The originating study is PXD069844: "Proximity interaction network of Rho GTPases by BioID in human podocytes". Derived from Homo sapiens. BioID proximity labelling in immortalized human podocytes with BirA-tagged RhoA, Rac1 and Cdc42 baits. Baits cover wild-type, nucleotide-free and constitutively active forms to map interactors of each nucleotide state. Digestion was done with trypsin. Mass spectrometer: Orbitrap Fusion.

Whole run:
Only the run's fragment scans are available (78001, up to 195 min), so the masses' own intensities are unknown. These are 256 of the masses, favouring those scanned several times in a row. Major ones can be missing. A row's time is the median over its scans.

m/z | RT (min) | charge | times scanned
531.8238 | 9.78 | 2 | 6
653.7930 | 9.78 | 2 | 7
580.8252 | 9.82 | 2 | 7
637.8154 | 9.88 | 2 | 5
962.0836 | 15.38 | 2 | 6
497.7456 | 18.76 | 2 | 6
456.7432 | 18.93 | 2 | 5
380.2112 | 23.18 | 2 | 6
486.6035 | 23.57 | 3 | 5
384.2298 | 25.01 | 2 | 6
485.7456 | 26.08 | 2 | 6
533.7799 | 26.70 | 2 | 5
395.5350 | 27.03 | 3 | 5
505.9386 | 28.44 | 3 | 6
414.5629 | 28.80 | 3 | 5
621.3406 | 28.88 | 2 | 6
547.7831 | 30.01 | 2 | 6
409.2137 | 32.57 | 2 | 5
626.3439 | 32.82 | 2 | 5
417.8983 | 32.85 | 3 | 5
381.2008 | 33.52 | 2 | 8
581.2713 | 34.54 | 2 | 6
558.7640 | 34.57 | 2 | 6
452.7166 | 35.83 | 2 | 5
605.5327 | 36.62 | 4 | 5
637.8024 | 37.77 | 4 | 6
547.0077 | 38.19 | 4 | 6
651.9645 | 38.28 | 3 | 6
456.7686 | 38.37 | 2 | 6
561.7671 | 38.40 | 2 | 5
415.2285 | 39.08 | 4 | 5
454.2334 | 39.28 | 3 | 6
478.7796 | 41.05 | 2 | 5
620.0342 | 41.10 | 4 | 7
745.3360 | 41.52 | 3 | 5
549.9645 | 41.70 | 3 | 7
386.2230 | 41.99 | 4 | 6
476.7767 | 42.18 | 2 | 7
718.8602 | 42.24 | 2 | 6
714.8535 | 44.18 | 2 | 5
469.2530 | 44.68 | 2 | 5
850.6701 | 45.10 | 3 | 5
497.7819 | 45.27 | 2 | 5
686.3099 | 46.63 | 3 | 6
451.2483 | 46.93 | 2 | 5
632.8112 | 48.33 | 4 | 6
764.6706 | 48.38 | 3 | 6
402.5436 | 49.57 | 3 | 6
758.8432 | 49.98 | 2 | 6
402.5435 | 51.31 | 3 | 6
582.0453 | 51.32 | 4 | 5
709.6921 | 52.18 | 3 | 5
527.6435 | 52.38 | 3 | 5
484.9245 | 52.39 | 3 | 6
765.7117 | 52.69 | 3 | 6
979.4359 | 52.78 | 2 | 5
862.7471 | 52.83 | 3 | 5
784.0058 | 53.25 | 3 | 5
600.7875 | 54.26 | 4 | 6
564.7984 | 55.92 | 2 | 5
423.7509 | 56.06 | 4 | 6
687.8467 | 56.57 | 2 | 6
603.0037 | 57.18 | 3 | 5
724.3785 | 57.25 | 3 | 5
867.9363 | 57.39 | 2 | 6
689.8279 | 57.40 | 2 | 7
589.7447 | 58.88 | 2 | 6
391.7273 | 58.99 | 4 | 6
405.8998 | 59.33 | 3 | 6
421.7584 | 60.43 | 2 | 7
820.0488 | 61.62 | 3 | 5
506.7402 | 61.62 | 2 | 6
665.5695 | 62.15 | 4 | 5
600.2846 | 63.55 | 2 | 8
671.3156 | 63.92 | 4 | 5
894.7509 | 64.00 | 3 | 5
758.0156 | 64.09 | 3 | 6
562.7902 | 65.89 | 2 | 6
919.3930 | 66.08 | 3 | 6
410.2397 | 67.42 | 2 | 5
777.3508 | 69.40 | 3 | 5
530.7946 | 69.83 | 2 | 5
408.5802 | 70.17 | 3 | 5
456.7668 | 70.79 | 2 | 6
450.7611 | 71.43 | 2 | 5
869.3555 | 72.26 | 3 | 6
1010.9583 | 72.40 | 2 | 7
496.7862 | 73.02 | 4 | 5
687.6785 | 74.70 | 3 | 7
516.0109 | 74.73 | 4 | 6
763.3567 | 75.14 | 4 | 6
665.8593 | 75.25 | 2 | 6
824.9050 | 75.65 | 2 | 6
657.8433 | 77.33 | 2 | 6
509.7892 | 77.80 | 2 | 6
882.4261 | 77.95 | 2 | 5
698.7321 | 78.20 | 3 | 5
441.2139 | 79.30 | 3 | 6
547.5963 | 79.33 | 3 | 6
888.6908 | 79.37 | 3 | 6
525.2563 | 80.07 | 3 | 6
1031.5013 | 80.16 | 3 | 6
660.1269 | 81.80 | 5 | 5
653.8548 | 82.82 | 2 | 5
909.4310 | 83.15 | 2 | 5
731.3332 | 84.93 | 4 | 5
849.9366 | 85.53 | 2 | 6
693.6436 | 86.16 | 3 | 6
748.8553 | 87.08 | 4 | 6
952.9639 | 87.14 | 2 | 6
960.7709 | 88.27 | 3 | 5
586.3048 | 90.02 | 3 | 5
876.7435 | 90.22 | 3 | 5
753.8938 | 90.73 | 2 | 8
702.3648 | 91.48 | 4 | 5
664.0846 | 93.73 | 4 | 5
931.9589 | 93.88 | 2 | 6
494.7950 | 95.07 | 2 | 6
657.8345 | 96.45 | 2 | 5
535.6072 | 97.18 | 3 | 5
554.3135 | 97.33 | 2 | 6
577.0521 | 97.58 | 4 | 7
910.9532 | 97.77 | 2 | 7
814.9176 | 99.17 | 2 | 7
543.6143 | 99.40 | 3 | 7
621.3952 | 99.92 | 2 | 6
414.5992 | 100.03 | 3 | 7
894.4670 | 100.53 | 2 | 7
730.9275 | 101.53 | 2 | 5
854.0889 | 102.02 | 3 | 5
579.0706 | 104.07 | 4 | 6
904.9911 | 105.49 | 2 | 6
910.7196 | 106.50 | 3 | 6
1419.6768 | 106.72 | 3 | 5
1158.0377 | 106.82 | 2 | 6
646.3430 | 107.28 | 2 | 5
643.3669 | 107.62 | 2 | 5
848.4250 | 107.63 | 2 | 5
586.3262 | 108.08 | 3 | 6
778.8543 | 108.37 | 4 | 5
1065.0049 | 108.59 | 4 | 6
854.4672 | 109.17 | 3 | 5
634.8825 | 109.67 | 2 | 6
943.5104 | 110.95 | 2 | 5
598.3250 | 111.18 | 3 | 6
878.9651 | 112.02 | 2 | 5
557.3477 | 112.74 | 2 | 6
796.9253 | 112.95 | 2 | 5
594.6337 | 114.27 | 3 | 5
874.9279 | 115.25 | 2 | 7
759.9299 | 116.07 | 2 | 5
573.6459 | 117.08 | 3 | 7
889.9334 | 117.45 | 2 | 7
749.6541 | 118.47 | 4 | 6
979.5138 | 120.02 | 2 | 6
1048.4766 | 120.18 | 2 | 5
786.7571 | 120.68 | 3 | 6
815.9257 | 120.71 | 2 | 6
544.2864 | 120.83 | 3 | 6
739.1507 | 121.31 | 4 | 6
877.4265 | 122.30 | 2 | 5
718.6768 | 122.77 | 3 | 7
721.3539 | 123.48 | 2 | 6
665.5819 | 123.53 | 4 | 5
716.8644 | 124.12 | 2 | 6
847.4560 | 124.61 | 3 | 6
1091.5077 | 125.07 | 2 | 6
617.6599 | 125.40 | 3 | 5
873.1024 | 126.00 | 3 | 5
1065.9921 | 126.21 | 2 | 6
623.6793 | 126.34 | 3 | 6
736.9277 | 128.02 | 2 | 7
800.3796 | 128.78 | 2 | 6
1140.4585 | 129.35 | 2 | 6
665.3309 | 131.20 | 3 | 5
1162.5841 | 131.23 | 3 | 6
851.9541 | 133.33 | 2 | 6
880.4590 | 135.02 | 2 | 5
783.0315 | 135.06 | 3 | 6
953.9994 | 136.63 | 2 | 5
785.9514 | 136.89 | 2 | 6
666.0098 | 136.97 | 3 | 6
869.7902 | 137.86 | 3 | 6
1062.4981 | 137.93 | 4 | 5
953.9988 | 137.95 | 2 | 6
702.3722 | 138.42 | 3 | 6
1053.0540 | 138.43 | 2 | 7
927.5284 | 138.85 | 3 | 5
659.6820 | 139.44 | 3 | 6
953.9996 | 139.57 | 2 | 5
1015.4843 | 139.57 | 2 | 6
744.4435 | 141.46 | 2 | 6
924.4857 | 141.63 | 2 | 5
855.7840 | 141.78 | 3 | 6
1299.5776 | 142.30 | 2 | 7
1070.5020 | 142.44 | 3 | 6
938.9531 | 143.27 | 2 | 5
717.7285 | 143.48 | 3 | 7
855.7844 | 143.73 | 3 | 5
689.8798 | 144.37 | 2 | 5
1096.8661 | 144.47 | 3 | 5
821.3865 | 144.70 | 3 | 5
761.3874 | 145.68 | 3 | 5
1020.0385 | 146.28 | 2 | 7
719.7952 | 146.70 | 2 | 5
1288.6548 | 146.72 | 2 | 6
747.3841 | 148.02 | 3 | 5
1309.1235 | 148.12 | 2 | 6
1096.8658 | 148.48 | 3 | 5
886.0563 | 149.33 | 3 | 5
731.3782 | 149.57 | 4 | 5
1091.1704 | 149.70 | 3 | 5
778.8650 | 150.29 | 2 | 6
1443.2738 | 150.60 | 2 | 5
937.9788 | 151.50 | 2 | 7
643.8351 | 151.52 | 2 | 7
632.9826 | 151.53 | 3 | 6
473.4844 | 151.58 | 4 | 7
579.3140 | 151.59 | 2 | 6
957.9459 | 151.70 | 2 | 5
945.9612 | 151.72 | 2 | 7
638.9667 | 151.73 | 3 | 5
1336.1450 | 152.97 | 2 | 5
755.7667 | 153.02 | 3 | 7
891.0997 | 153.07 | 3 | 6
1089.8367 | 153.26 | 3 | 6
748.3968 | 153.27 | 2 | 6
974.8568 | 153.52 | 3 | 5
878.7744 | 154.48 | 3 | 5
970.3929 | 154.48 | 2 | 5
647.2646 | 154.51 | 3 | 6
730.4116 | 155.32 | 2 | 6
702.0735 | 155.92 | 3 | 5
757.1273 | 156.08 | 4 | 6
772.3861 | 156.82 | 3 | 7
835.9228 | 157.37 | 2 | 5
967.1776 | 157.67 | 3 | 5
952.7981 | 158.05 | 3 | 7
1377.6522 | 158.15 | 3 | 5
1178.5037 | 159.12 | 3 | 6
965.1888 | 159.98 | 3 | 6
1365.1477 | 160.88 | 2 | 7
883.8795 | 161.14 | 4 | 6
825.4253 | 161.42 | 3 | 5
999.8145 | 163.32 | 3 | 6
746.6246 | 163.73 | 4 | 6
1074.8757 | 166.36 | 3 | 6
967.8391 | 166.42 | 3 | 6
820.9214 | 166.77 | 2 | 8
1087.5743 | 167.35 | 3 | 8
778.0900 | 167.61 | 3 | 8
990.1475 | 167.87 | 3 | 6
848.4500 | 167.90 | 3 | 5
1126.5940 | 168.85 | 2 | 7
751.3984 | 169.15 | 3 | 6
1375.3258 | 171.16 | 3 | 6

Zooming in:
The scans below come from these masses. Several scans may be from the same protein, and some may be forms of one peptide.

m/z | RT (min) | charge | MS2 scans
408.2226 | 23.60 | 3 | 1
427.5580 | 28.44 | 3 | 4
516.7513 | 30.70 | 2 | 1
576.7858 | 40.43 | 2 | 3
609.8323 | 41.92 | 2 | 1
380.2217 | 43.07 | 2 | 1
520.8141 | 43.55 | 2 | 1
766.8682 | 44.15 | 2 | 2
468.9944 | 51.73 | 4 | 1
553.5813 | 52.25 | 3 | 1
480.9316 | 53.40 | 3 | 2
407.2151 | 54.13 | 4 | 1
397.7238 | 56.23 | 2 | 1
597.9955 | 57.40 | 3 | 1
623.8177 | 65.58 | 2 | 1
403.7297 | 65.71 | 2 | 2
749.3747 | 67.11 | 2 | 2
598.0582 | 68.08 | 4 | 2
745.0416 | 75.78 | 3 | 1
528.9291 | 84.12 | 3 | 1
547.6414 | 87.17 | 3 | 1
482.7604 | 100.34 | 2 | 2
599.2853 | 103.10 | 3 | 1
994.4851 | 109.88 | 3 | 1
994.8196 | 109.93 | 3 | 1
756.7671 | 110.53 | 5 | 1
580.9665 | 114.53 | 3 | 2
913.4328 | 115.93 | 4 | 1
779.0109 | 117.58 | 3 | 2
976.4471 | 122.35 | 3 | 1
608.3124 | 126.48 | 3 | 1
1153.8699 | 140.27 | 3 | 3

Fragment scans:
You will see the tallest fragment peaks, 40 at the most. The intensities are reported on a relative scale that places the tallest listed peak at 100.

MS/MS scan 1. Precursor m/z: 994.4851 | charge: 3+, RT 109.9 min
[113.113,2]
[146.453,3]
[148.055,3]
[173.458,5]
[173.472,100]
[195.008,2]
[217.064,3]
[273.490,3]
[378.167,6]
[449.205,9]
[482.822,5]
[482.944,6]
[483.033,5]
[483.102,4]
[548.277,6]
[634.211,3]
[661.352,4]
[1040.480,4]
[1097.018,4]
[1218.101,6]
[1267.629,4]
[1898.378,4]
Best candidate: DVYAVLQLEAEEKEM(+15.99)QQSEAQINTAK (confidence 60%)
Protein: Probable ATP-dependent RNA helicase DDX27 (DDX27, Q96GQ7), if the peptide is right
Matched peaks:
b3: 378.17
b4: 449.21
b5: 548.28
b6: 661.35
y18++: 1040.48
y19++: 1097.02

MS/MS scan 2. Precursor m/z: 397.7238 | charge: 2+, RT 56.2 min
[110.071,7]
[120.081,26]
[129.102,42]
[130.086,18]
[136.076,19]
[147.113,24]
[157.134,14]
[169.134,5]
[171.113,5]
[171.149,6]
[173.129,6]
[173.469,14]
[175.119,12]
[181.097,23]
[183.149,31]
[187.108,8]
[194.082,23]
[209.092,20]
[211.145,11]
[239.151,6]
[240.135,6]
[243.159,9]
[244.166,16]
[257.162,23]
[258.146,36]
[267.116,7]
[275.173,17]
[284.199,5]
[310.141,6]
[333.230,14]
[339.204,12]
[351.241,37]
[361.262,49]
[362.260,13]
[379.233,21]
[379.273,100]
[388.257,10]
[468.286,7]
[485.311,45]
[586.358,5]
Best candidate: (-17.03)-QPTPIQK (confidence 99%)
Protein: Probable ATP-dependent RNA helicase DDX27 (DDX27, Q96GQ7)
Matched peaks:
y1-H2O: 129.10
y1-NH3: 130.09
y1: 147.11
a2: 181.10
b2: 209.09
y4++: 243.16
y2-H2O: 257.16
y2-NH3: 258.15
y2: 275.17
b3: 310.14
internal PIQ: 339.20
y3: 388.26
y4-NH3: 468.29
y4: 485.31
y5: 586.36

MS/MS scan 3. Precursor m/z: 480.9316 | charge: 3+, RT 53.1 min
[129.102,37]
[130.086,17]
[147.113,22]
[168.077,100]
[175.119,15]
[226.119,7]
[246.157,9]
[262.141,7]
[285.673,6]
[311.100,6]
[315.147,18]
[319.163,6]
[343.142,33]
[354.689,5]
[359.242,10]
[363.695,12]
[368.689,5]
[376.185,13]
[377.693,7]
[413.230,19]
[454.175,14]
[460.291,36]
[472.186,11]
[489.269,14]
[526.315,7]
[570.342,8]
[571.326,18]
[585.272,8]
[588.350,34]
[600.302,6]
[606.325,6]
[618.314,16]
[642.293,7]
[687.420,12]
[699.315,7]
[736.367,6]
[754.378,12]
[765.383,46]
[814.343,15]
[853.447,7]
Best candidate: TK(+58.01)DHTLVQTIAR (confidence 40%)
Protein: Ribosomal RNA processing protein 1 homolog B (RRP1B, Q14684), if the peptide is right
Matched peaks:
y1: 175.12
y2: 246.16
y5-H2O++: 285.67
y3: 359.24
b6-H2O++: 368.69
b6++: 377.69
y4: 460.29
y5-H2O: 570.34
y5-NH3: 571.33
y5: 588.35
y6: 687.42
b6-H2O: 736.37
b6: 754.38
b7: 853.45

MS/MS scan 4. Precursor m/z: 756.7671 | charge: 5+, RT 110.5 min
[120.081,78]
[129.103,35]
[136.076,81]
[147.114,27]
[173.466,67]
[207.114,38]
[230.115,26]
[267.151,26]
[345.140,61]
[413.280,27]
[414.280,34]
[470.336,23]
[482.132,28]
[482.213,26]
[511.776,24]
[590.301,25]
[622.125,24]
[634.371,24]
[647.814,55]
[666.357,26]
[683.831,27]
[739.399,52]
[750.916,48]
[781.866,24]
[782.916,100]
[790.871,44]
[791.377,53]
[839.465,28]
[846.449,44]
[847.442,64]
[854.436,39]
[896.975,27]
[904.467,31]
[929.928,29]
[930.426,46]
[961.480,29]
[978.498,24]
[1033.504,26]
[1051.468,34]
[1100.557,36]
Best candidate: KKGQEAGGFFEDASQYDENLSFQDM(+15.99)NLSRPLLK as its M+1 isotope (confidence 85%) / KKGQEAGGFFEDASQYDEN(+0.98)LSFQDM(+15.99)NLSRPLLK (confidence 5%)
A deamidated peptide is hard to tell from a heavier isotope of the unmodified one.
Protein: Probable ATP-dependent RNA helicase DDX27 (DDX27, Q96GQ7)
Matched peaks (best match):
immonium F: 120.08
b2++: 129.10
immonium Y: 136.08
y1: 147.11
y4: 470.34
b11++: 590.30
b12++: 647.81
y12++: 739.40
y13-CH4SO++: 750.92
b15-H2O++: 781.87
y13++: 782.92
b15++: 790.87
b15++ 13C: 791.38
y14++: 839.47
b17++: 929.93
b17++ 13C: 930.43
b10-NH3: 1033.50
b19++: 1051.47

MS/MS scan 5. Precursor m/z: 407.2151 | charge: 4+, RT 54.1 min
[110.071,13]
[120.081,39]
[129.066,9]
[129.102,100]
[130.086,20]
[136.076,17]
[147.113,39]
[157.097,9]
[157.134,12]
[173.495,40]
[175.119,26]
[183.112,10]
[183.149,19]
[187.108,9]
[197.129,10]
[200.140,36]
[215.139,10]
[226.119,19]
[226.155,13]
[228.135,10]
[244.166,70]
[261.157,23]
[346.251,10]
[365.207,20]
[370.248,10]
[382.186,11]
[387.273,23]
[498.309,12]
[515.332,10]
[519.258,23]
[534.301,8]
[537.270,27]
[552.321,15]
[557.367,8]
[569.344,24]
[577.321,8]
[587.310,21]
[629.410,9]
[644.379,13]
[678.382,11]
Best candidate: KSVFDEELTNTSKK (confidence 60%)
Protein: Probable ATP-dependent RNA helicase DDX27 (DDX27, Q96GQ7), if the peptide is right
Matched peaks:
immonium F: 120.08
y1-H2O: 129.10
y1-NH3: 130.09
y1: 147.11
y5: 577.32
y6: 678.38

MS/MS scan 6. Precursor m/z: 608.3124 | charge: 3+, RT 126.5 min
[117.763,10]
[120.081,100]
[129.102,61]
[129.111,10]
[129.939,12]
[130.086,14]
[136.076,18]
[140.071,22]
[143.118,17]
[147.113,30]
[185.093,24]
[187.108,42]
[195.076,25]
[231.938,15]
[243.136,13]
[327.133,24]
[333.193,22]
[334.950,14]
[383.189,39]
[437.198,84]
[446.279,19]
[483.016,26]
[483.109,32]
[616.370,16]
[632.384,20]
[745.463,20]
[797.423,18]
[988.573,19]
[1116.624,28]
Best candidate: ETGGFSQEELLK(+58.01)IWK (confidence 40%)
Protein: Ribosomal RNA processing protein 1 homolog B (RRP1B, Q14684), if the peptide is right
Matched peaks:
immonium F: 120.08
y1-H2O: 129.10
y1-NH3: 130.09
y1: 147.11
b4-H2O: 327.13
y2: 333.19
y3: 446.28
y4: 632.38
y5: 745.46
y8: 1116.62

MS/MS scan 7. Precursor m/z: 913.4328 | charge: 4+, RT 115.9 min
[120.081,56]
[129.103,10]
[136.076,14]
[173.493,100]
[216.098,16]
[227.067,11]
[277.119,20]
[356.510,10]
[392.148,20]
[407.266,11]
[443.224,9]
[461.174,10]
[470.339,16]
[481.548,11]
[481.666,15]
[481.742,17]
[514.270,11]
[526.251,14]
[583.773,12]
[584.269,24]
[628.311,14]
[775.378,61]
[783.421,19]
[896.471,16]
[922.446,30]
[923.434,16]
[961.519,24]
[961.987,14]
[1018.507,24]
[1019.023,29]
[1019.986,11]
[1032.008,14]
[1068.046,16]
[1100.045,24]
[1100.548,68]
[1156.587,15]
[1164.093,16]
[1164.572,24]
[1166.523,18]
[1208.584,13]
Best candidate: KGQEAGGFFEDASQYDENLSFQDM(+15.99)NLSRPLLK (confidence 90%)
Protein: Probable ATP-dependent RNA helicase DDX27 (DDX27, Q96GQ7)
Matched peaks:
immonium F: 120.08
y1-H2O: 129.10
immonium Y: 136.08
internal FED: 392.15
b4: 443.22
y4: 470.34
b5: 514.27
b10++: 526.25
b11++: 583.77
b7: 628.31
b8: 775.38
y15++: 896.47
b9: 922.45
y17++: 1018.51
y18-CH4SO++: 1068.05
y18++: 1100.05
y19++: 1164.09
b11: 1166.52

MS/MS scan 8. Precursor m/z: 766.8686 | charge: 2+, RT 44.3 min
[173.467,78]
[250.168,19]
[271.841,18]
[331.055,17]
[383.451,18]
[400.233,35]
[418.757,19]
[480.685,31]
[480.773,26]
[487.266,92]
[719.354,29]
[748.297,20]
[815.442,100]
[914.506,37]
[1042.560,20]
Best candidate: GSGDSSQVTQVSPQR (confidence 90%)
Protein: Integrin beta-3 (ITGB3, P05106)
Matched peaks:
y3: 400.23
y4: 487.27
y7: 815.44
y8: 914.51
y9: 1042.56

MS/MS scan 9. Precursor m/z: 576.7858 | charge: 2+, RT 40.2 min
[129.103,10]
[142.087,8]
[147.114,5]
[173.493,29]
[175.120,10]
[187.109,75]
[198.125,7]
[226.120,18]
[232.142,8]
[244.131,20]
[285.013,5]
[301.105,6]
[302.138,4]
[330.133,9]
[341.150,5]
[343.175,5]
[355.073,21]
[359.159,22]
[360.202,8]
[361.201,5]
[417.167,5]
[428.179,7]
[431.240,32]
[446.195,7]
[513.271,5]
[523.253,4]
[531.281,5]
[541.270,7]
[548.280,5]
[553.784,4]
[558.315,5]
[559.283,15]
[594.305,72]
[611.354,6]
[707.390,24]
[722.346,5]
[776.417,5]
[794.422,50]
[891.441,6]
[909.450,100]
Best candidate: GK(+58.01)DSLYAQGR (confidence 75%)
Protein: Ribosomal protein eL42-like (RPL36AL, Q969Q0), if the peptide is right
Matched peaks:
y1: 175.12
b2-H2O: 226.12
y2: 232.14
b2: 244.13
internal K(+58.01)D: 302.14
b3-H2O: 341.15
y3-NH3: 343.18
b3: 359.16
y3: 360.20
b4-H2O: 428.18
y4: 431.24
b4: 446.20
a5: 531.28
b5-H2O: 541.27
y9++: 548.28
b5: 559.28
y5: 594.31
y6: 707.39
b6: 722.35
y7-H2O: 776.42
y7: 794.42
y8-H2O: 891.44
y8: 909.45

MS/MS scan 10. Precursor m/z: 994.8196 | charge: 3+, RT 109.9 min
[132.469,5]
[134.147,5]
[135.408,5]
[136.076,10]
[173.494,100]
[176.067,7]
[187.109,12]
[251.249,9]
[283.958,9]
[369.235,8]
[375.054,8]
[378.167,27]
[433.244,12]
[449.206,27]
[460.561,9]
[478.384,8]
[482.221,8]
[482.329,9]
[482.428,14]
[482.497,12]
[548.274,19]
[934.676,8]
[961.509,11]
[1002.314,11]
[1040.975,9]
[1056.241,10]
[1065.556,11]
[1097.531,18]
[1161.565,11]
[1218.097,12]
Best candidate: DVYAVLQLEAEEKEM(+15.99)QQSEAQINTAK as its M+1 isotope (confidence 55%)
Protein: Probable ATP-dependent RNA helicase DDX27 (DDX27, Q96GQ7), if the peptide is right
Matched peaks:
immonium Y: 136.08
a2: 187.11
b3: 378.17
y4: 433.24
b4: 449.21
b5: 548.27
y9: 961.51

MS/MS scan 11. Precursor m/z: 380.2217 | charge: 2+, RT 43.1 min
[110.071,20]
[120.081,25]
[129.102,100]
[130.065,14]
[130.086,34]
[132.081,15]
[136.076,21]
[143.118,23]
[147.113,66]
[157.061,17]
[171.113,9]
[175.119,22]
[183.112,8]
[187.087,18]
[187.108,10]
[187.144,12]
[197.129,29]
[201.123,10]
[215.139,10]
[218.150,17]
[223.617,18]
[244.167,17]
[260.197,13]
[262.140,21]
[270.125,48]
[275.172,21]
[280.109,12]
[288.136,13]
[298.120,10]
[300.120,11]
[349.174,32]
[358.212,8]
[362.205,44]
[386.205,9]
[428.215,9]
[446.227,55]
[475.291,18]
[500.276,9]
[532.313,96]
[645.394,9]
Best candidate: GGLGLSGAK (confidence 99%)
Protein: Cytochrome b-c1 complex subunit 2, mitochondrial (UQCRC2, P22695)
Matched peaks:
y1-H2O: 129.10
y1-NH3: 130.09
y1: 147.11
y2-NH3: 201.12
y2: 218.15
y3: 275.17
y4: 362.21
y5: 475.29
y6: 532.31
y7: 645.39

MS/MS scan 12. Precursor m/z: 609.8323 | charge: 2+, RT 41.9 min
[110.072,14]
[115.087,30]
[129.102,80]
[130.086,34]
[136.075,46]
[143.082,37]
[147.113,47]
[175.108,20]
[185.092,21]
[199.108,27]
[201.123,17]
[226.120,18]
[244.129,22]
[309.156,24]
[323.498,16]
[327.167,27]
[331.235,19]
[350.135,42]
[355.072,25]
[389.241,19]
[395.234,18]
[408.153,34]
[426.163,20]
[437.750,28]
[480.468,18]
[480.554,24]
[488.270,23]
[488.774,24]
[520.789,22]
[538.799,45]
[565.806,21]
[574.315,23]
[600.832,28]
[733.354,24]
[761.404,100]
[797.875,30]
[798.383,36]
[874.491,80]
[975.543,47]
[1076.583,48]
Best candidate: AATTLDEKIEK (confidence 99%)
Protein: Probable ATP-dependent RNA helicase DDX27 (DDX27, Q96GQ7)
Matched peaks:
a2: 115.09
y1-H2O: 129.10
y1-NH3: 130.09
b2: 143.08
y1: 147.11
b3-H2O: 226.12
b3: 244.13
b4-H2O: 327.17
y3: 389.24
y7++: 437.75
y8++: 488.27
y8++ 13C: 488.77
y9++: 538.80
y10-NH3++: 565.81
y10++: 574.32
parent-H2O++: 600.83
y6: 761.40
y7: 874.49
y8: 975.54
y9: 1076.58

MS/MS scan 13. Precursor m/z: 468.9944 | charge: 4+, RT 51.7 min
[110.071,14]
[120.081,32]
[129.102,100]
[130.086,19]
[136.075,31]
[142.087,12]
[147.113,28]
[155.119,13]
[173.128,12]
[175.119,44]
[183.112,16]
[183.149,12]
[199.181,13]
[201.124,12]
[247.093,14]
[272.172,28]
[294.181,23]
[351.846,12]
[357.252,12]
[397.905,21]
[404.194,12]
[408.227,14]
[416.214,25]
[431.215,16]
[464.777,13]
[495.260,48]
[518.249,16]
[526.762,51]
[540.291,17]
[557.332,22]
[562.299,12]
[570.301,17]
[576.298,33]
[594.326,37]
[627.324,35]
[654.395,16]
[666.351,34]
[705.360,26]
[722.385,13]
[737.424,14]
Best candidate: KNK(+58.01)GDSHLNVQVSNFK (confidence 20%) / K(+58.01)NKGDSHLNVQVSNFK (confidence 15%)
Positional isomers that this scan does not fully resolve.
Protein: Protein LYRIC (MTDH, Q86UE4), if the peptide is right
Matched peaks (best match):
immonium H: 110.07
immonium F: 120.08
y1-H2O: 129.10
y1-NH3: 130.09
y1: 147.11
y2: 294.18
b7-H2O++: 404.19
y3: 408.23
y4: 495.26
b9-NH3++: 518.25
b9++: 526.76
b10++: 576.30
y5: 594.33
y6-NH3: 705.36
y6: 722.39

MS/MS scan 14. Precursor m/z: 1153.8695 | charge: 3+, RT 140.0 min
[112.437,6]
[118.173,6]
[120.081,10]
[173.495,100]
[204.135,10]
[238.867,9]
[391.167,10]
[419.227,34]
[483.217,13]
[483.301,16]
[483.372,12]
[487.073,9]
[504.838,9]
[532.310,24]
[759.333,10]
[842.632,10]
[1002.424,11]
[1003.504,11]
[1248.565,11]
Best candidate: FQDLSEGSSISQLSFAEDISADEDDQILSQGK (confidence 60%)
Protein: Ribosomal RNA processing protein 1 homolog B (RRP1B, Q14684), if the peptide is right
Matched peaks:
immonium F: 120.08
y2: 204.14
b3: 391.17
y4: 419.23
y5: 532.31
b7-H2O: 759.33
y9: 1003.50

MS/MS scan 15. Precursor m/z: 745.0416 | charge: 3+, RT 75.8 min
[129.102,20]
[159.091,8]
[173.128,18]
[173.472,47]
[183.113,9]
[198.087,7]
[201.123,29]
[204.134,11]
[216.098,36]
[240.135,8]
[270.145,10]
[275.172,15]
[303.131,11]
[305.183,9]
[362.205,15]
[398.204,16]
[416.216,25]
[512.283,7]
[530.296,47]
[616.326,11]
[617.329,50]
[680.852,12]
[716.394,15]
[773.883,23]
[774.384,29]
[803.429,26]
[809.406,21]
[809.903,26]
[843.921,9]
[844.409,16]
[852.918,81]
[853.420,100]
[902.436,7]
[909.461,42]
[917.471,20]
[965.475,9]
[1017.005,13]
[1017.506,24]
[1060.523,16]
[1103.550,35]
Best candidate: LSSQISAGEEKWNSVSPASAGK (confidence 99%)
Protein: Protein LYRIC (MTDH, Q86UE4)
Matched peaks:
y1-H2O: 129.10
immonium W: 159.09
a2: 173.13
b2-H2O: 183.11
internal SQ-H2O: 198.09
b2: 201.12
y2: 204.13
internal SQ: 216.10
b3-H2O: 270.15
y3: 275.17
internal SSQ: 303.13
y4: 362.21
b4-H2O: 398.20
b4: 416.22
y6-H2O: 512.28
y6: 530.30
b6: 616.33
y7: 617.33
y13++: 680.85
y8: 716.39
y15++: 773.88
y15++ 13C: 774.38
y9: 803.43
y16++: 809.41
y16++ 13C: 809.90
y17-H2O++: 843.92
y17-NH3++: 844.41
y17++: 852.92
y17++ 13C: 853.42
y18++: 909.46
y10: 917.47
y20++: 1017.01
y20++ 13C: 1017.51
y21++: 1060.52
y11: 1103.55

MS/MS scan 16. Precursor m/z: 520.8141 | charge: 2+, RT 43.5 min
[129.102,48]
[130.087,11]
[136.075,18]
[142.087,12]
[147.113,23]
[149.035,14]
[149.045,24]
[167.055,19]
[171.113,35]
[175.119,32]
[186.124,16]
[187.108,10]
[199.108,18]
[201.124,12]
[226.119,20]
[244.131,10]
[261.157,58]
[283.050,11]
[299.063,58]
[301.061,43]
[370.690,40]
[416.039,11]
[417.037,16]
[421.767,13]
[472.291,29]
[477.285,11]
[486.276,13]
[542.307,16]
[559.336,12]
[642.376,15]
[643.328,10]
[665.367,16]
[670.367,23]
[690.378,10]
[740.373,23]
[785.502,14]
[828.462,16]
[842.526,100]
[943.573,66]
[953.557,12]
Best candidate: PTGGAQLLKR (confidence 70%)
Protein: Ribosomal RNA processing protein 1 homolog B (RRP1B, Q14684), if the peptide is right
Matched peaks:
a2: 171.11
y1: 175.12
b2: 199.11
y8++: 421.77
y9++: 472.29
y7: 785.50
y8: 842.53
y9: 943.57

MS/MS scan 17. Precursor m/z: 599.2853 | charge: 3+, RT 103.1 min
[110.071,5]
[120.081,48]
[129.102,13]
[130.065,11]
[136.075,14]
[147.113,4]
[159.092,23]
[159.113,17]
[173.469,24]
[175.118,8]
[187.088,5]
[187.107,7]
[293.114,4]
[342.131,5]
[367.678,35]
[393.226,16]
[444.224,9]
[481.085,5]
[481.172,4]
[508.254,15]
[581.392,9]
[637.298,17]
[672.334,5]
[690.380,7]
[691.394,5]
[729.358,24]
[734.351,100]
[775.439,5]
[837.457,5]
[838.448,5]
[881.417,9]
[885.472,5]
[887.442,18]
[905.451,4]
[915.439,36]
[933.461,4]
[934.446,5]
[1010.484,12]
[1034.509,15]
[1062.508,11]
Best candidate: LRDGETGWFPEDFAR (confidence 99%)
Protein: Rho guanine nucleotide exchange factor 16 (ARHGEF16, Q5VV41)
Matched peaks:
immonium F: 120.08
immonium W: 159.09
y1: 175.12
internal PED: 342.13
y6++: 367.68
y3: 393.23
y4: 508.25
y5: 637.30
b6: 672.33
b7: 729.36
y6: 734.35
y7: 881.42
a8: 887.44
b8: 915.44
a9: 1034.51
b9: 1062.51

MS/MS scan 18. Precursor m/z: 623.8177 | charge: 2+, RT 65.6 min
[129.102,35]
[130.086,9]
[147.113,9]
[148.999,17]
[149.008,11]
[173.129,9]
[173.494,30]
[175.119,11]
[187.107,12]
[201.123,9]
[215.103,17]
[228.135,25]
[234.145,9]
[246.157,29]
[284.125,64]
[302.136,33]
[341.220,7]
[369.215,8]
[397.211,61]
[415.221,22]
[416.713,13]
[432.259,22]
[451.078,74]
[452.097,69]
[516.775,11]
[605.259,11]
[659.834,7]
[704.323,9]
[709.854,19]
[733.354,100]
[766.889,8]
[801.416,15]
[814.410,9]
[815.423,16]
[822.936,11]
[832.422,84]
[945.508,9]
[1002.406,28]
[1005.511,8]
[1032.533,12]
Best candidate: (+27.99)-SVSLVGEDERK (confidence 75%) / S(+27.99)VSLVGEDERK (confidence 10%)
Positional isomers that this scan does not fully resolve.
Protein: Probable ATP-dependent RNA helicase DDX27 (DDX27, Q96GQ7)
Matched peaks (best match):
y1-H2O: 129.10
y1-NH3: 130.09
y1: 147.11
internal SL-CO: 173.13
a2: 187.11
internal SL: 201.12
b2: 215.10
b3-H2O: 284.13
b3: 302.14
b4-H2O: 397.21
b4: 415.22
y7++: 416.71
y3: 432.26
y9++: 516.78
y6: 733.35
y7-H2O: 814.41
y7: 832.42
y8: 945.51
y9: 1032.53

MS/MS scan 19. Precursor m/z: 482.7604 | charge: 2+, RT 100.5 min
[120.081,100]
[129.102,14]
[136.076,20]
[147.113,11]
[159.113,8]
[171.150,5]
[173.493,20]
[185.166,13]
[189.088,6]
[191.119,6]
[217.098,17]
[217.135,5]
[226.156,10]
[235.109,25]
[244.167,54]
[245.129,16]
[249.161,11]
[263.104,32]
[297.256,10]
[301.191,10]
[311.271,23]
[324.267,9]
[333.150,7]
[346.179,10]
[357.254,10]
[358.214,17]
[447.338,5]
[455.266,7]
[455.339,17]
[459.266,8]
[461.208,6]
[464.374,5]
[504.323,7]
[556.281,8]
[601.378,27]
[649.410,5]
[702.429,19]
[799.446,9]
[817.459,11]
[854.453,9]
Best candidate: FDTPFLPK (confidence 99%)
Protein: Ribosomal RNA processing protein 1 homolog B (RRP1B, Q14684)
Matched peaks:
immonium F: 120.08
y1-H2O: 129.10
y1: 147.11
internal PF-CO: 217.14
y2-H2O: 226.16
a2: 235.11
y2: 244.17
internal PF: 245.13
b2: 263.10
y5++: 301.19
internal TPF: 346.18
y3: 357.25
internal PFL: 358.21
internal TPFL: 459.27
b4: 461.21
y4: 504.32
y5: 601.38
y6: 702.43
y7-H2O: 799.45
y7: 817.46

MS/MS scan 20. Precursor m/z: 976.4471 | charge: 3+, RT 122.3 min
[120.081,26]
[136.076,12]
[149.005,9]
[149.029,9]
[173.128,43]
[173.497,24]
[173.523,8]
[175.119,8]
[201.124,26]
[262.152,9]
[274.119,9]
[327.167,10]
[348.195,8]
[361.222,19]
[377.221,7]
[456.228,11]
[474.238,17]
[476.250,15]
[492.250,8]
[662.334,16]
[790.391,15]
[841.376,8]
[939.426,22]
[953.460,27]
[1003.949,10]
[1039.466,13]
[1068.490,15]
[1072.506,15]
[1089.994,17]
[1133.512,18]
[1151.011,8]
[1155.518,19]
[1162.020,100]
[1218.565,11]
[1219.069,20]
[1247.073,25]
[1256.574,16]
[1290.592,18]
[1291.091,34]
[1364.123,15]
Best candidate: SIFSGIGSTAEPVSQSTTSDYQWDVSR and a sodium ion in place of a proton (+21.982 Da), position not fixed by the fragments (confidence 90%)
Protein: Protein LYRIC (MTDH, Q86UE4)
Matched peaks:
immonium F: 120.08
immonium Y: 136.08
a2: 173.13
y1: 175.12
b2: 201.12
y2: 262.15
b3: 348.20
y3: 361.22
b5-H2O: 474.24
y4: 476.25
b5: 492.25
y5: 662.33
y6: 790.39
y7: 953.46
y17++: 1003.95
y18++: 1039.47
y8: 1068.49
b11: 1072.51
y19++: 1089.99
y20++: 1133.51
y9: 1155.52
y21++: 1162.02
y22++: 1218.57
y22++ 13C: 1219.07
y23++: 1247.07
y10: 1256.57
y24++: 1290.59
y24++ 13C: 1291.09
y25++: 1364.12

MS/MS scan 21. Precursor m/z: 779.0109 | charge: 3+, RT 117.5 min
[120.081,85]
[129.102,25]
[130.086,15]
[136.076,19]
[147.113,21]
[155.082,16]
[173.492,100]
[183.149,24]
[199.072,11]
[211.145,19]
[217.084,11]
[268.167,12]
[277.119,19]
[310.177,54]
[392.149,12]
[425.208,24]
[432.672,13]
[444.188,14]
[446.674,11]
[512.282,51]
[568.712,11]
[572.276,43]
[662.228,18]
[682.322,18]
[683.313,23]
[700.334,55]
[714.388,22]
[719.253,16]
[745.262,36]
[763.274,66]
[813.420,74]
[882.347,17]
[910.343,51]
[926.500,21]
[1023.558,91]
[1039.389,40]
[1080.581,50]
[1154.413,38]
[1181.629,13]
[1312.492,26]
Best candidate: GRDDC(+58.01)GTFEDTGPLLQFDYK (confidence 99%)
Protein: Ribosomal RNA processing protein 1 homolog B (RRP1B, Q14684)
Matched peaks:
immonium F: 120.08
y1-H2O: 129.10
y1-NH3: 130.09
immonium Y: 136.08
y1: 147.11
internal GP: 155.08
internal PL-CO: 183.15
internal DT-H2O: 199.07
internal PL: 211.15
internal DT: 217.08
internal GPL: 268.17
internal FE: 277.12
y2: 310.18
internal FED: 392.15
y3: 425.21
b4: 444.19
b8-H2O++: 446.67
y8++: 512.28
y4: 572.28
b6: 662.23
y5-H2O: 682.32
y5-NH3: 683.31
y5: 700.33
internal PLLQFD: 714.39
b7-H2O: 745.26
b7: 763.27
y6: 813.42
a8: 882.35
b8: 910.34
y7: 926.50
y8: 1023.56
b9: 1039.39
y9: 1080.58
b10: 1154.41
y10: 1181.63
b12: 1312.49

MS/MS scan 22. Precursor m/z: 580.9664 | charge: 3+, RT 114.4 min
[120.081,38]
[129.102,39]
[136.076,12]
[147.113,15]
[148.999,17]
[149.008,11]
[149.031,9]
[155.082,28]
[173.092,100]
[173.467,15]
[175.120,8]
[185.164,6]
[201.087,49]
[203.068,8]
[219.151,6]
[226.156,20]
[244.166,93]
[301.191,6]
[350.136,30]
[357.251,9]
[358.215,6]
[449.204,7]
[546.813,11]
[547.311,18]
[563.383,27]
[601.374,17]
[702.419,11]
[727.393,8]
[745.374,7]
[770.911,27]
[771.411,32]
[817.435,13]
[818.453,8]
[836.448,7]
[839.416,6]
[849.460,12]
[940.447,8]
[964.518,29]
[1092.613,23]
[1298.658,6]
Relative to scan 19, this peptide measures about 776.37 Da heavier. Recurring here: that scan's y1, y2, y3, y5, y5++ and y6.
Best candidate: AESDFVKFDTPFLPK (confidence 99%)
Protein: Ribosomal RNA processing protein 1 homolog B (RRP1B, Q14684)
Matched peaks:
immonium F: 120.08
y1-H2O: 129.10
y1: 147.11
a2: 173.09
b2: 201.09
internal SD: 203.07
y2-H2O: 226.16
y2: 244.17
y5++: 301.19
internal SDF: 350.14
y3: 357.25
internal PFL: 358.22
internal SDFV: 449.20
y9++: 546.81
y5: 601.37
y6: 702.42
y12++: 727.39
y13++: 770.91
y13++ 13C: 771.41
y8: 964.52
y9: 1092.61

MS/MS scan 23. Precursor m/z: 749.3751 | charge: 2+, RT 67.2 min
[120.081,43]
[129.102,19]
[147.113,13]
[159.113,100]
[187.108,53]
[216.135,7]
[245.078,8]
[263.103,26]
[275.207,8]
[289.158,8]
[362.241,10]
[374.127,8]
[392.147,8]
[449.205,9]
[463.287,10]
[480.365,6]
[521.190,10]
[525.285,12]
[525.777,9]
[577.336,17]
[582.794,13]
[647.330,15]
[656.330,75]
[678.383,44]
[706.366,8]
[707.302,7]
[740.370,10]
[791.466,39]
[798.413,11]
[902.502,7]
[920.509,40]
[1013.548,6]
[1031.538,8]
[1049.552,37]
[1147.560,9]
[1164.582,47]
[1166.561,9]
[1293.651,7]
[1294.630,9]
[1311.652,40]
Best candidate: SVFDEELTNTSKK (confidence 99%)
Protein: Probable ATP-dependent RNA helicase DDX27 (DDX27, Q96GQ7)
Matched peaks:
immonium F: 120.08
y1-H2O: 129.10
y1: 147.11
a2: 159.11
b2: 187.11
internal SK: 216.14
internal DE: 245.08
internal FD: 263.10
y2: 275.21
y3: 362.24
internal FDE: 392.15
b4: 449.21
y4: 463.29
internal FDEE: 521.19
y9++: 525.29
y5: 577.34
y10++: 582.79
y11-H2O++: 647.33
y11++: 656.33
y6: 678.38
parent-H2O++: 740.37
y7: 791.47
y8-H2O: 902.50
y8: 920.51
y9-H2O: 1031.54
y9: 1049.55
y10-NH3: 1147.56
y10: 1164.58
y11-H2O: 1293.65
y11-NH3: 1294.63
y11: 1311.65

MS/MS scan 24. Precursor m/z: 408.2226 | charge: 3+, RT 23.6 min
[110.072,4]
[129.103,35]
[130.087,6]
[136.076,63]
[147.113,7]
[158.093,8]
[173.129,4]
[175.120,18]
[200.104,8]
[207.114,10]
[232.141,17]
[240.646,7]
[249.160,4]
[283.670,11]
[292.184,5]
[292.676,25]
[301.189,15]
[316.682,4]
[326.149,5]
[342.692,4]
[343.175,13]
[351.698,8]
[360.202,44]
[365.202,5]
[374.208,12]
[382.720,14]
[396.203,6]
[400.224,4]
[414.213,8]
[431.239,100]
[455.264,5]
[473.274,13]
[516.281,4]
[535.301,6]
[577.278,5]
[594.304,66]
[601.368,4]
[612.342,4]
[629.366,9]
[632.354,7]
Best candidate: KGKDSLYAQGR (confidence 99%)
Protein: Ribosomal protein eL42-like (RPL36AL, Q969Q0)
Matched peaks:
immonium Y: 136.08
y1-NH3: 158.09
y1: 175.12
internal AQ: 200.10
y2: 232.14
y3-NH3: 343.18
y3: 360.20
y4-NH3: 414.21
y4: 431.24
b5: 516.28
y5-NH3: 577.28
y5: 594.30
a6: 601.37
b6-NH3: 612.34
b6: 629.37

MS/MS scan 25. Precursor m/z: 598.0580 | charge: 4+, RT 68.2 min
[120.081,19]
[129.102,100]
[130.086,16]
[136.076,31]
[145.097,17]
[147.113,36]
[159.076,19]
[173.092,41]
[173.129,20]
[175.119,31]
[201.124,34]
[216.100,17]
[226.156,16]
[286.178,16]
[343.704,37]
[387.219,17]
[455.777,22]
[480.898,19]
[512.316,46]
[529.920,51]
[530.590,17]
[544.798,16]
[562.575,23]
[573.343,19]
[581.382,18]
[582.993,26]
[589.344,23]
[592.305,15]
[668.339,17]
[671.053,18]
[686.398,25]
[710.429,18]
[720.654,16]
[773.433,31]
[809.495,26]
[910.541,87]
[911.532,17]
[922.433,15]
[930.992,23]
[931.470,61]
Relative to scan 15, this peptide measures about 156.10 Da heavier. The peaks in common include scan 15's b2. Moved by the same mass: scan 15's y6 to 686.40 (y7 here), y7 to 773.43 (y8 here).
Best candidate: LSSQISAGEEKWNSVSPASAGKR (confidence 60%)
Protein: Protein LYRIC (MTDH, Q86UE4), if the peptide is right
Matched peaks:
a2: 173.13
y1: 175.12
b2: 201.12
internal SAG: 216.10
y7++: 343.70
y8++: 387.22
y6: 589.34
y7: 686.40
y8: 773.43

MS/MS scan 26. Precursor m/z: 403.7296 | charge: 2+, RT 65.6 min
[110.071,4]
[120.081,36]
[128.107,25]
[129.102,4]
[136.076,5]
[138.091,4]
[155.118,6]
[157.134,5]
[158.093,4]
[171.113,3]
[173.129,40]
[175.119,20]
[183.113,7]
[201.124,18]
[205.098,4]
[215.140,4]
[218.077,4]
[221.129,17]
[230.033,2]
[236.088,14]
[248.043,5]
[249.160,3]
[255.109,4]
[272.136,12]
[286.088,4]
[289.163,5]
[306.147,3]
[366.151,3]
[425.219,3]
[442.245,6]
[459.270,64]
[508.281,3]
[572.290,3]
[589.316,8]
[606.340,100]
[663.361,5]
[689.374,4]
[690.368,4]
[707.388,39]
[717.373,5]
Best candidate: VTFGLNR (confidence 99%)
Protein: Ribosomal RNA processing protein 1 homolog B (RRP1B, Q14684)
Matched peaks:
immonium F: 120.08
y1-NH3: 158.09
internal GL: 171.11
a2: 173.13
y1: 175.12
b2-H2O: 183.11
b2: 201.12
internal FG: 205.10
y2-NH3: 272.14
y2: 289.16
internal TFG: 306.15
y4-NH3: 442.25
y4: 459.27
y5-NH3: 589.32
y5: 606.34
y6-H2O: 689.37
y6: 707.39

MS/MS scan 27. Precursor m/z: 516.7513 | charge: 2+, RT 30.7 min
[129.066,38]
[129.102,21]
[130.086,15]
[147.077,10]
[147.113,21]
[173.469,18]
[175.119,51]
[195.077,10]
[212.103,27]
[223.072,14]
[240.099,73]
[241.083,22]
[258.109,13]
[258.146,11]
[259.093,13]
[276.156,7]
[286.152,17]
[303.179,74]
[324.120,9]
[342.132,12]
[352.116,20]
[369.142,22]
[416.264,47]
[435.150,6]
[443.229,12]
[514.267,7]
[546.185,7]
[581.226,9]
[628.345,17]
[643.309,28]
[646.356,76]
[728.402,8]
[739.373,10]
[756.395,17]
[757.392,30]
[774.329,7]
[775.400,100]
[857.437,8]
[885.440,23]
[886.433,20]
Best candidate: EQEETIQR (confidence 99%)
Protein: Syntaxin-5 (STX5, Q13190)
Matched peaks:
y1: 175.12
b2-H2O: 240.10
b2-NH3: 241.08
b2: 258.11
internal EE: 259.09
y2-NH3: 286.15
y2: 303.18
b3-H2O: 369.14
y3: 416.26
y7-H2O++: 443.23
y5-H2O: 628.35
y5: 646.36
y6-H2O: 757.39
y6: 775.40
y7-H2O: 885.44
y7-NH3: 886.43

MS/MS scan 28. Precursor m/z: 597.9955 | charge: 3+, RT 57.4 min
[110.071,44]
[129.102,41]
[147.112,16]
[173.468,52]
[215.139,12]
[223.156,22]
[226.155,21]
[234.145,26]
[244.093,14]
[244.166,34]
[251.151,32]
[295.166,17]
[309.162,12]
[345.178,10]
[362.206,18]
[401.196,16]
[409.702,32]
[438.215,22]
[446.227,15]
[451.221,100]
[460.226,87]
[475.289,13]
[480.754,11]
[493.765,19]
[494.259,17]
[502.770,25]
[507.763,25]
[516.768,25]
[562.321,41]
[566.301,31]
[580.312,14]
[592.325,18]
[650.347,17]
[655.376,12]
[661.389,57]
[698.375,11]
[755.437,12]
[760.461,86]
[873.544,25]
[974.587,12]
Best candidate: HLQTHSNTIVVSLQSK (confidence 99%)
Protein: Syntaxin-5 (STX5, Q13190)
Matched peaks:
immonium H: 110.07
y1-H2O: 129.10
y1: 147.11
internal TI: 215.14
a2: 223.16
y2: 234.15
b2: 251.15
b5++: 309.16
y3-NH3: 345.18
y3: 362.21
b7++: 409.70
b8-H2O++: 451.22
b8++: 460.23
y4: 475.29
b9-H2O++: 507.76
b9++: 516.77
y5: 562.32
b10++: 566.30
parent-NH3+++: 592.33
b12-H2O++: 650.35
y6: 661.39
y7: 760.46
y8: 873.54
y9: 974.59

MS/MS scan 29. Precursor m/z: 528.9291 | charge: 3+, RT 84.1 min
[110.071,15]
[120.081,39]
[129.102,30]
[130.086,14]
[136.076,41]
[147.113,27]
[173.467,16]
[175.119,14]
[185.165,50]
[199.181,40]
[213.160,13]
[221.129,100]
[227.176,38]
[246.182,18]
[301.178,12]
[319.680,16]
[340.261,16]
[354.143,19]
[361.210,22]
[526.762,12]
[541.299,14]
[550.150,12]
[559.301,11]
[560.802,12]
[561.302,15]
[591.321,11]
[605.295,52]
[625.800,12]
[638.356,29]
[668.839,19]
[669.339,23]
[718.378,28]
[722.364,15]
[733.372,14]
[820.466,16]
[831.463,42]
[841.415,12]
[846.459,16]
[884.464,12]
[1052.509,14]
Best candidate: TFTDHVM(+15.99)LFTQTK (confidence 90%)
Protein: Probable ATP-dependent RNA helicase DDX27 (DDX27, Q96GQ7)
Matched peaks:
immonium H: 110.07
immonium F: 120.08
y1-H2O: 129.10
y1-NH3: 130.09
y1: 147.11
a2: 221.13
internal TDH: 354.14
y9++: 560.80
y9++ 13C: 561.30
b10++: 605.30
y11++: 668.84
y11++ 13C: 669.34
y12-H2O++: 733.37
y7-CH4SO: 820.47
y7: 884.46

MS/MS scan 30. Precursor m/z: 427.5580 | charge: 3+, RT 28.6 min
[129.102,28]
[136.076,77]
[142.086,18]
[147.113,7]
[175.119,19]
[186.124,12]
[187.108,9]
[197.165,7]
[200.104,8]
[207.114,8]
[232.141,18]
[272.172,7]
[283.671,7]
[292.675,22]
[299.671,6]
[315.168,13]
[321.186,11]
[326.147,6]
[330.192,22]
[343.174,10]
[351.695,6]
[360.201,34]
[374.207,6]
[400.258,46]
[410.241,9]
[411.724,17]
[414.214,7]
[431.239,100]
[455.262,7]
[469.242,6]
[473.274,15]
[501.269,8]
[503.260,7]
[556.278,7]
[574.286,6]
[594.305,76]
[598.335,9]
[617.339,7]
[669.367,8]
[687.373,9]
Relative to scan 24, the neutral mass is about 58.01 Da heavier. Recurring here: scan 24's y1, y2, y3, y4 and y5. Moved by the same mass: scan 24's b5 to 574.29, b6 to 687.37.
Best candidate: KGK(+58.01)DSLYAQGR (confidence 55%) / K(+58.01)GKDSLYAQGR (confidence 15%)
Positional isomers that this scan does not fully resolve.
Protein: Ribosomal protein eL42-like (RPL36AL, Q969Q0), if the peptide is right
Matched peaks (best match):
immonium Y: 136.08
y1: 175.12
b2: 186.12
internal AQ: 200.10
y2: 232.14
y3-NH3: 343.17
y3: 360.20
y4-NH3: 414.21
y4: 431.24
b4-H2O: 469.24
b5-H2O: 556.28
b5: 574.29
y5: 594.31
b6-H2O: 669.37
b6: 687.37

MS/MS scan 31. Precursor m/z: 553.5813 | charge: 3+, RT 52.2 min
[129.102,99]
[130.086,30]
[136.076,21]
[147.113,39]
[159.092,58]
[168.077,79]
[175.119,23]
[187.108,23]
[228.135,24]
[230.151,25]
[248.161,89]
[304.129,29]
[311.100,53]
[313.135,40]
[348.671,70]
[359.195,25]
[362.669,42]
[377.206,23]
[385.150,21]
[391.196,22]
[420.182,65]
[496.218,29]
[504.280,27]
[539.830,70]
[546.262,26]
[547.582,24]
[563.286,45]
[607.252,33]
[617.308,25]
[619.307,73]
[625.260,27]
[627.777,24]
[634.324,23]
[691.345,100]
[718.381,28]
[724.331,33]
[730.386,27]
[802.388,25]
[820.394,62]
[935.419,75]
Best candidate: HDGK(+58.01)EVDEGAWETK (confidence 25%)
Protein: Protein LYRIC (MTDH, Q86UE4), if the peptide is right
Matched peaks:
y1-H2O: 129.10
y1-NH3: 130.09
y1: 147.11
immonium W: 159.09
y2-H2O: 230.15
y2: 248.16
b5-H2O++: 304.13
b5++: 313.14
y3-H2O: 359.20
b6++: 362.67
y3: 377.21
b7++: 420.18
b4: 496.22
y4-NH3: 546.26
parent-H2O+++: 547.58
y4: 563.29
b5-H2O: 607.25
b5: 625.26
y5: 634.32
y6: 691.35
b6: 724.33
y7-H2O: 802.39
y7: 820.39
y8: 935.42

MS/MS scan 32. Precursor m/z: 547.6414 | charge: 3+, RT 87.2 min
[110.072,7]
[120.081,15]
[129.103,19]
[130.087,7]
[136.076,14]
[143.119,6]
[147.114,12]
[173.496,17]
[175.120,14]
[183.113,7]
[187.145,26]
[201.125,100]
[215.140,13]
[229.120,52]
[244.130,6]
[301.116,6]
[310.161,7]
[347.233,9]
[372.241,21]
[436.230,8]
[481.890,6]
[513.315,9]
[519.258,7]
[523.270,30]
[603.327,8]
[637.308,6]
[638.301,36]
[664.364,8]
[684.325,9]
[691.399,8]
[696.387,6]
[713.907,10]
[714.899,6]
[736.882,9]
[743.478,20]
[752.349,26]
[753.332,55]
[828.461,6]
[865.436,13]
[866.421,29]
Best candidate: TLPPATSTEPSVILSK (confidence 90%)
Protein: Protein LYRIC (MTDH, Q86UE4)
Matched peaks:
y1-H2O: 129.10
y1-NH3: 130.09
y1: 147.11
a2: 187.15
b2: 215.14
y3: 347.23
y7++: 372.24
y14++: 713.91
y7: 743.48

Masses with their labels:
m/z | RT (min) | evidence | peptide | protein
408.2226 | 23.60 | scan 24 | KGKDSLYAQGR | RPL36AL
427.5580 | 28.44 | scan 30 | KGK(+58.01)DSLYAQGR (uncertain) | RPL36AL, if the peptide is right
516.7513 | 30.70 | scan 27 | EQEETIQR | STX5
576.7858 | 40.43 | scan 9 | GK(+58.01)DSLYAQGR (uncertain) | RPL36AL, if the peptide is right
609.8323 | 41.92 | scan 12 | AATTLDEKIEK | DDX27
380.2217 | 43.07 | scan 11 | GGLGLSGAK | UQCRC2
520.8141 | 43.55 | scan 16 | PTGGAQLLKR (uncertain) | RRP1B, if the peptide is right
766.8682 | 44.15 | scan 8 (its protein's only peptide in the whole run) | GSGDSSQVTQVSPQR | ITGB3 (rests on one peptide)
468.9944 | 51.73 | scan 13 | KNK(+58.01)GDSHLNVQVSNFK (only a guess) | MTDH, if the peptide is right
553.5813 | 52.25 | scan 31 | HDGK(+58.01)EVDEGAWETK (only a guess) | MTDH, if the peptide is right
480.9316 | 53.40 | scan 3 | TK(+58.01)DHTLVQTIAR (only a guess) | RRP1B, if the peptide is right
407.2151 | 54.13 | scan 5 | KSVFDEELTNTSKK (uncertain) | DDX27, if the peptide is right
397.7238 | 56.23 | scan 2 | (-17.03)-QPTPIQK | DDX27
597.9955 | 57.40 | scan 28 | HLQTHSNTIVVSLQSK | STX5
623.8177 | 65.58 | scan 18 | (+27.99)-SVSLVGEDERK (site uncertain) | DDX27
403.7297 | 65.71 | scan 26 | VTFGLNR | RRP1B
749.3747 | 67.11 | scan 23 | SVFDEELTNTSKK | DDX27
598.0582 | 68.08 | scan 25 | LSSQISAGEEKWNSVSPASAGKR (uncertain) | MTDH, if the peptide is right
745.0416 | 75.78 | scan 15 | LSSQISAGEEKWNSVSPASAGK | MTDH
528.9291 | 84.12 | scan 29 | TFTDHVM(+15.99)LFTQTK | DDX27
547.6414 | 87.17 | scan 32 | TLPPATSTEPSVILSK | MTDH
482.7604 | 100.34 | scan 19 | FDTPFLPK | RRP1B
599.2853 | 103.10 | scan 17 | LRDGETGWFPEDFAR | ARHGEF16
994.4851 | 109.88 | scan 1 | DVYAVLQLEAEEKEM(+15.99)QQSEAQINTAK (uncertain) | DDX27, if the peptide is right
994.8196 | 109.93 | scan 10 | DVYAVLQLEAEEKEM(+15.99)QQSEAQINTAK as its M+1 isotope (uncertain) | DDX27, if the peptide is right
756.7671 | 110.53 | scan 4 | KKGQEAGGFFEDASQYDENLSFQDM(+15.99)NLSRPLLK as its M+1 isotope | DDX27
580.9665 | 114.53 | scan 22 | AESDFVKFDTPFLPK | RRP1B
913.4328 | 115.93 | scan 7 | KGQEAGGFFEDASQYDENLSFQDM(+15.99)NLSRPLLK | DDX27
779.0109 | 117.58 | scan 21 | GRDDC(+58.01)GTFEDTGPLLQFDYK | RRP1B
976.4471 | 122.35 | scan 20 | SIFSGIGSTAEPVSQSTTSDYQWDVSR and a sodium ion in place of a proton (+21.982 Da), position not fixed by the fragments | MTDH
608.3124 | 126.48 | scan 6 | ETGGFSQEELLK(+58.01)IWK (only a guess) | RRP1B, if the peptide is right
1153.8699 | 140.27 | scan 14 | FQDLSEGSSISQLSFAEDISADEDDQILSQGK (uncertain) | RRP1B, if the peptide is right

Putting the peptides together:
- Scans 2, 4, 7, 12, 18, 23 and 29: 7 peptides of Probable ATP-dependent RNA helicase DDX27 (DDX27, Q96GQ7). These scans cover residues 82-92, 168-200, 209-215, 430-442, 532-542 and 715-727 of its 765 residues. Scans 1, 5 and 10 may belong here too.
- Scans 15, 20 and 32: 3 peptides of Protein LYRIC (MTDH, Q86UE4). These scans cover residues 293-314, 344-370 and 511-526 of its 582 residues. Scans 13, 25 and 31 may belong here too.
- Scans 19, 21, 22 and 26: 4 peptides of Ribosomal RNA processing protein 1 homolog B (RRP1B, Q14684). These scans cover residues 282-301, 638-652 and 684-690 of its 758 residues. Scans 3, 6, 14 and 16 may belong here too.
- Scans 27 and 28: 2 peptides of Syntaxin-5 (STX5, Q13190). These scans cover residues 167-182 and 296-303 of its 355 residues.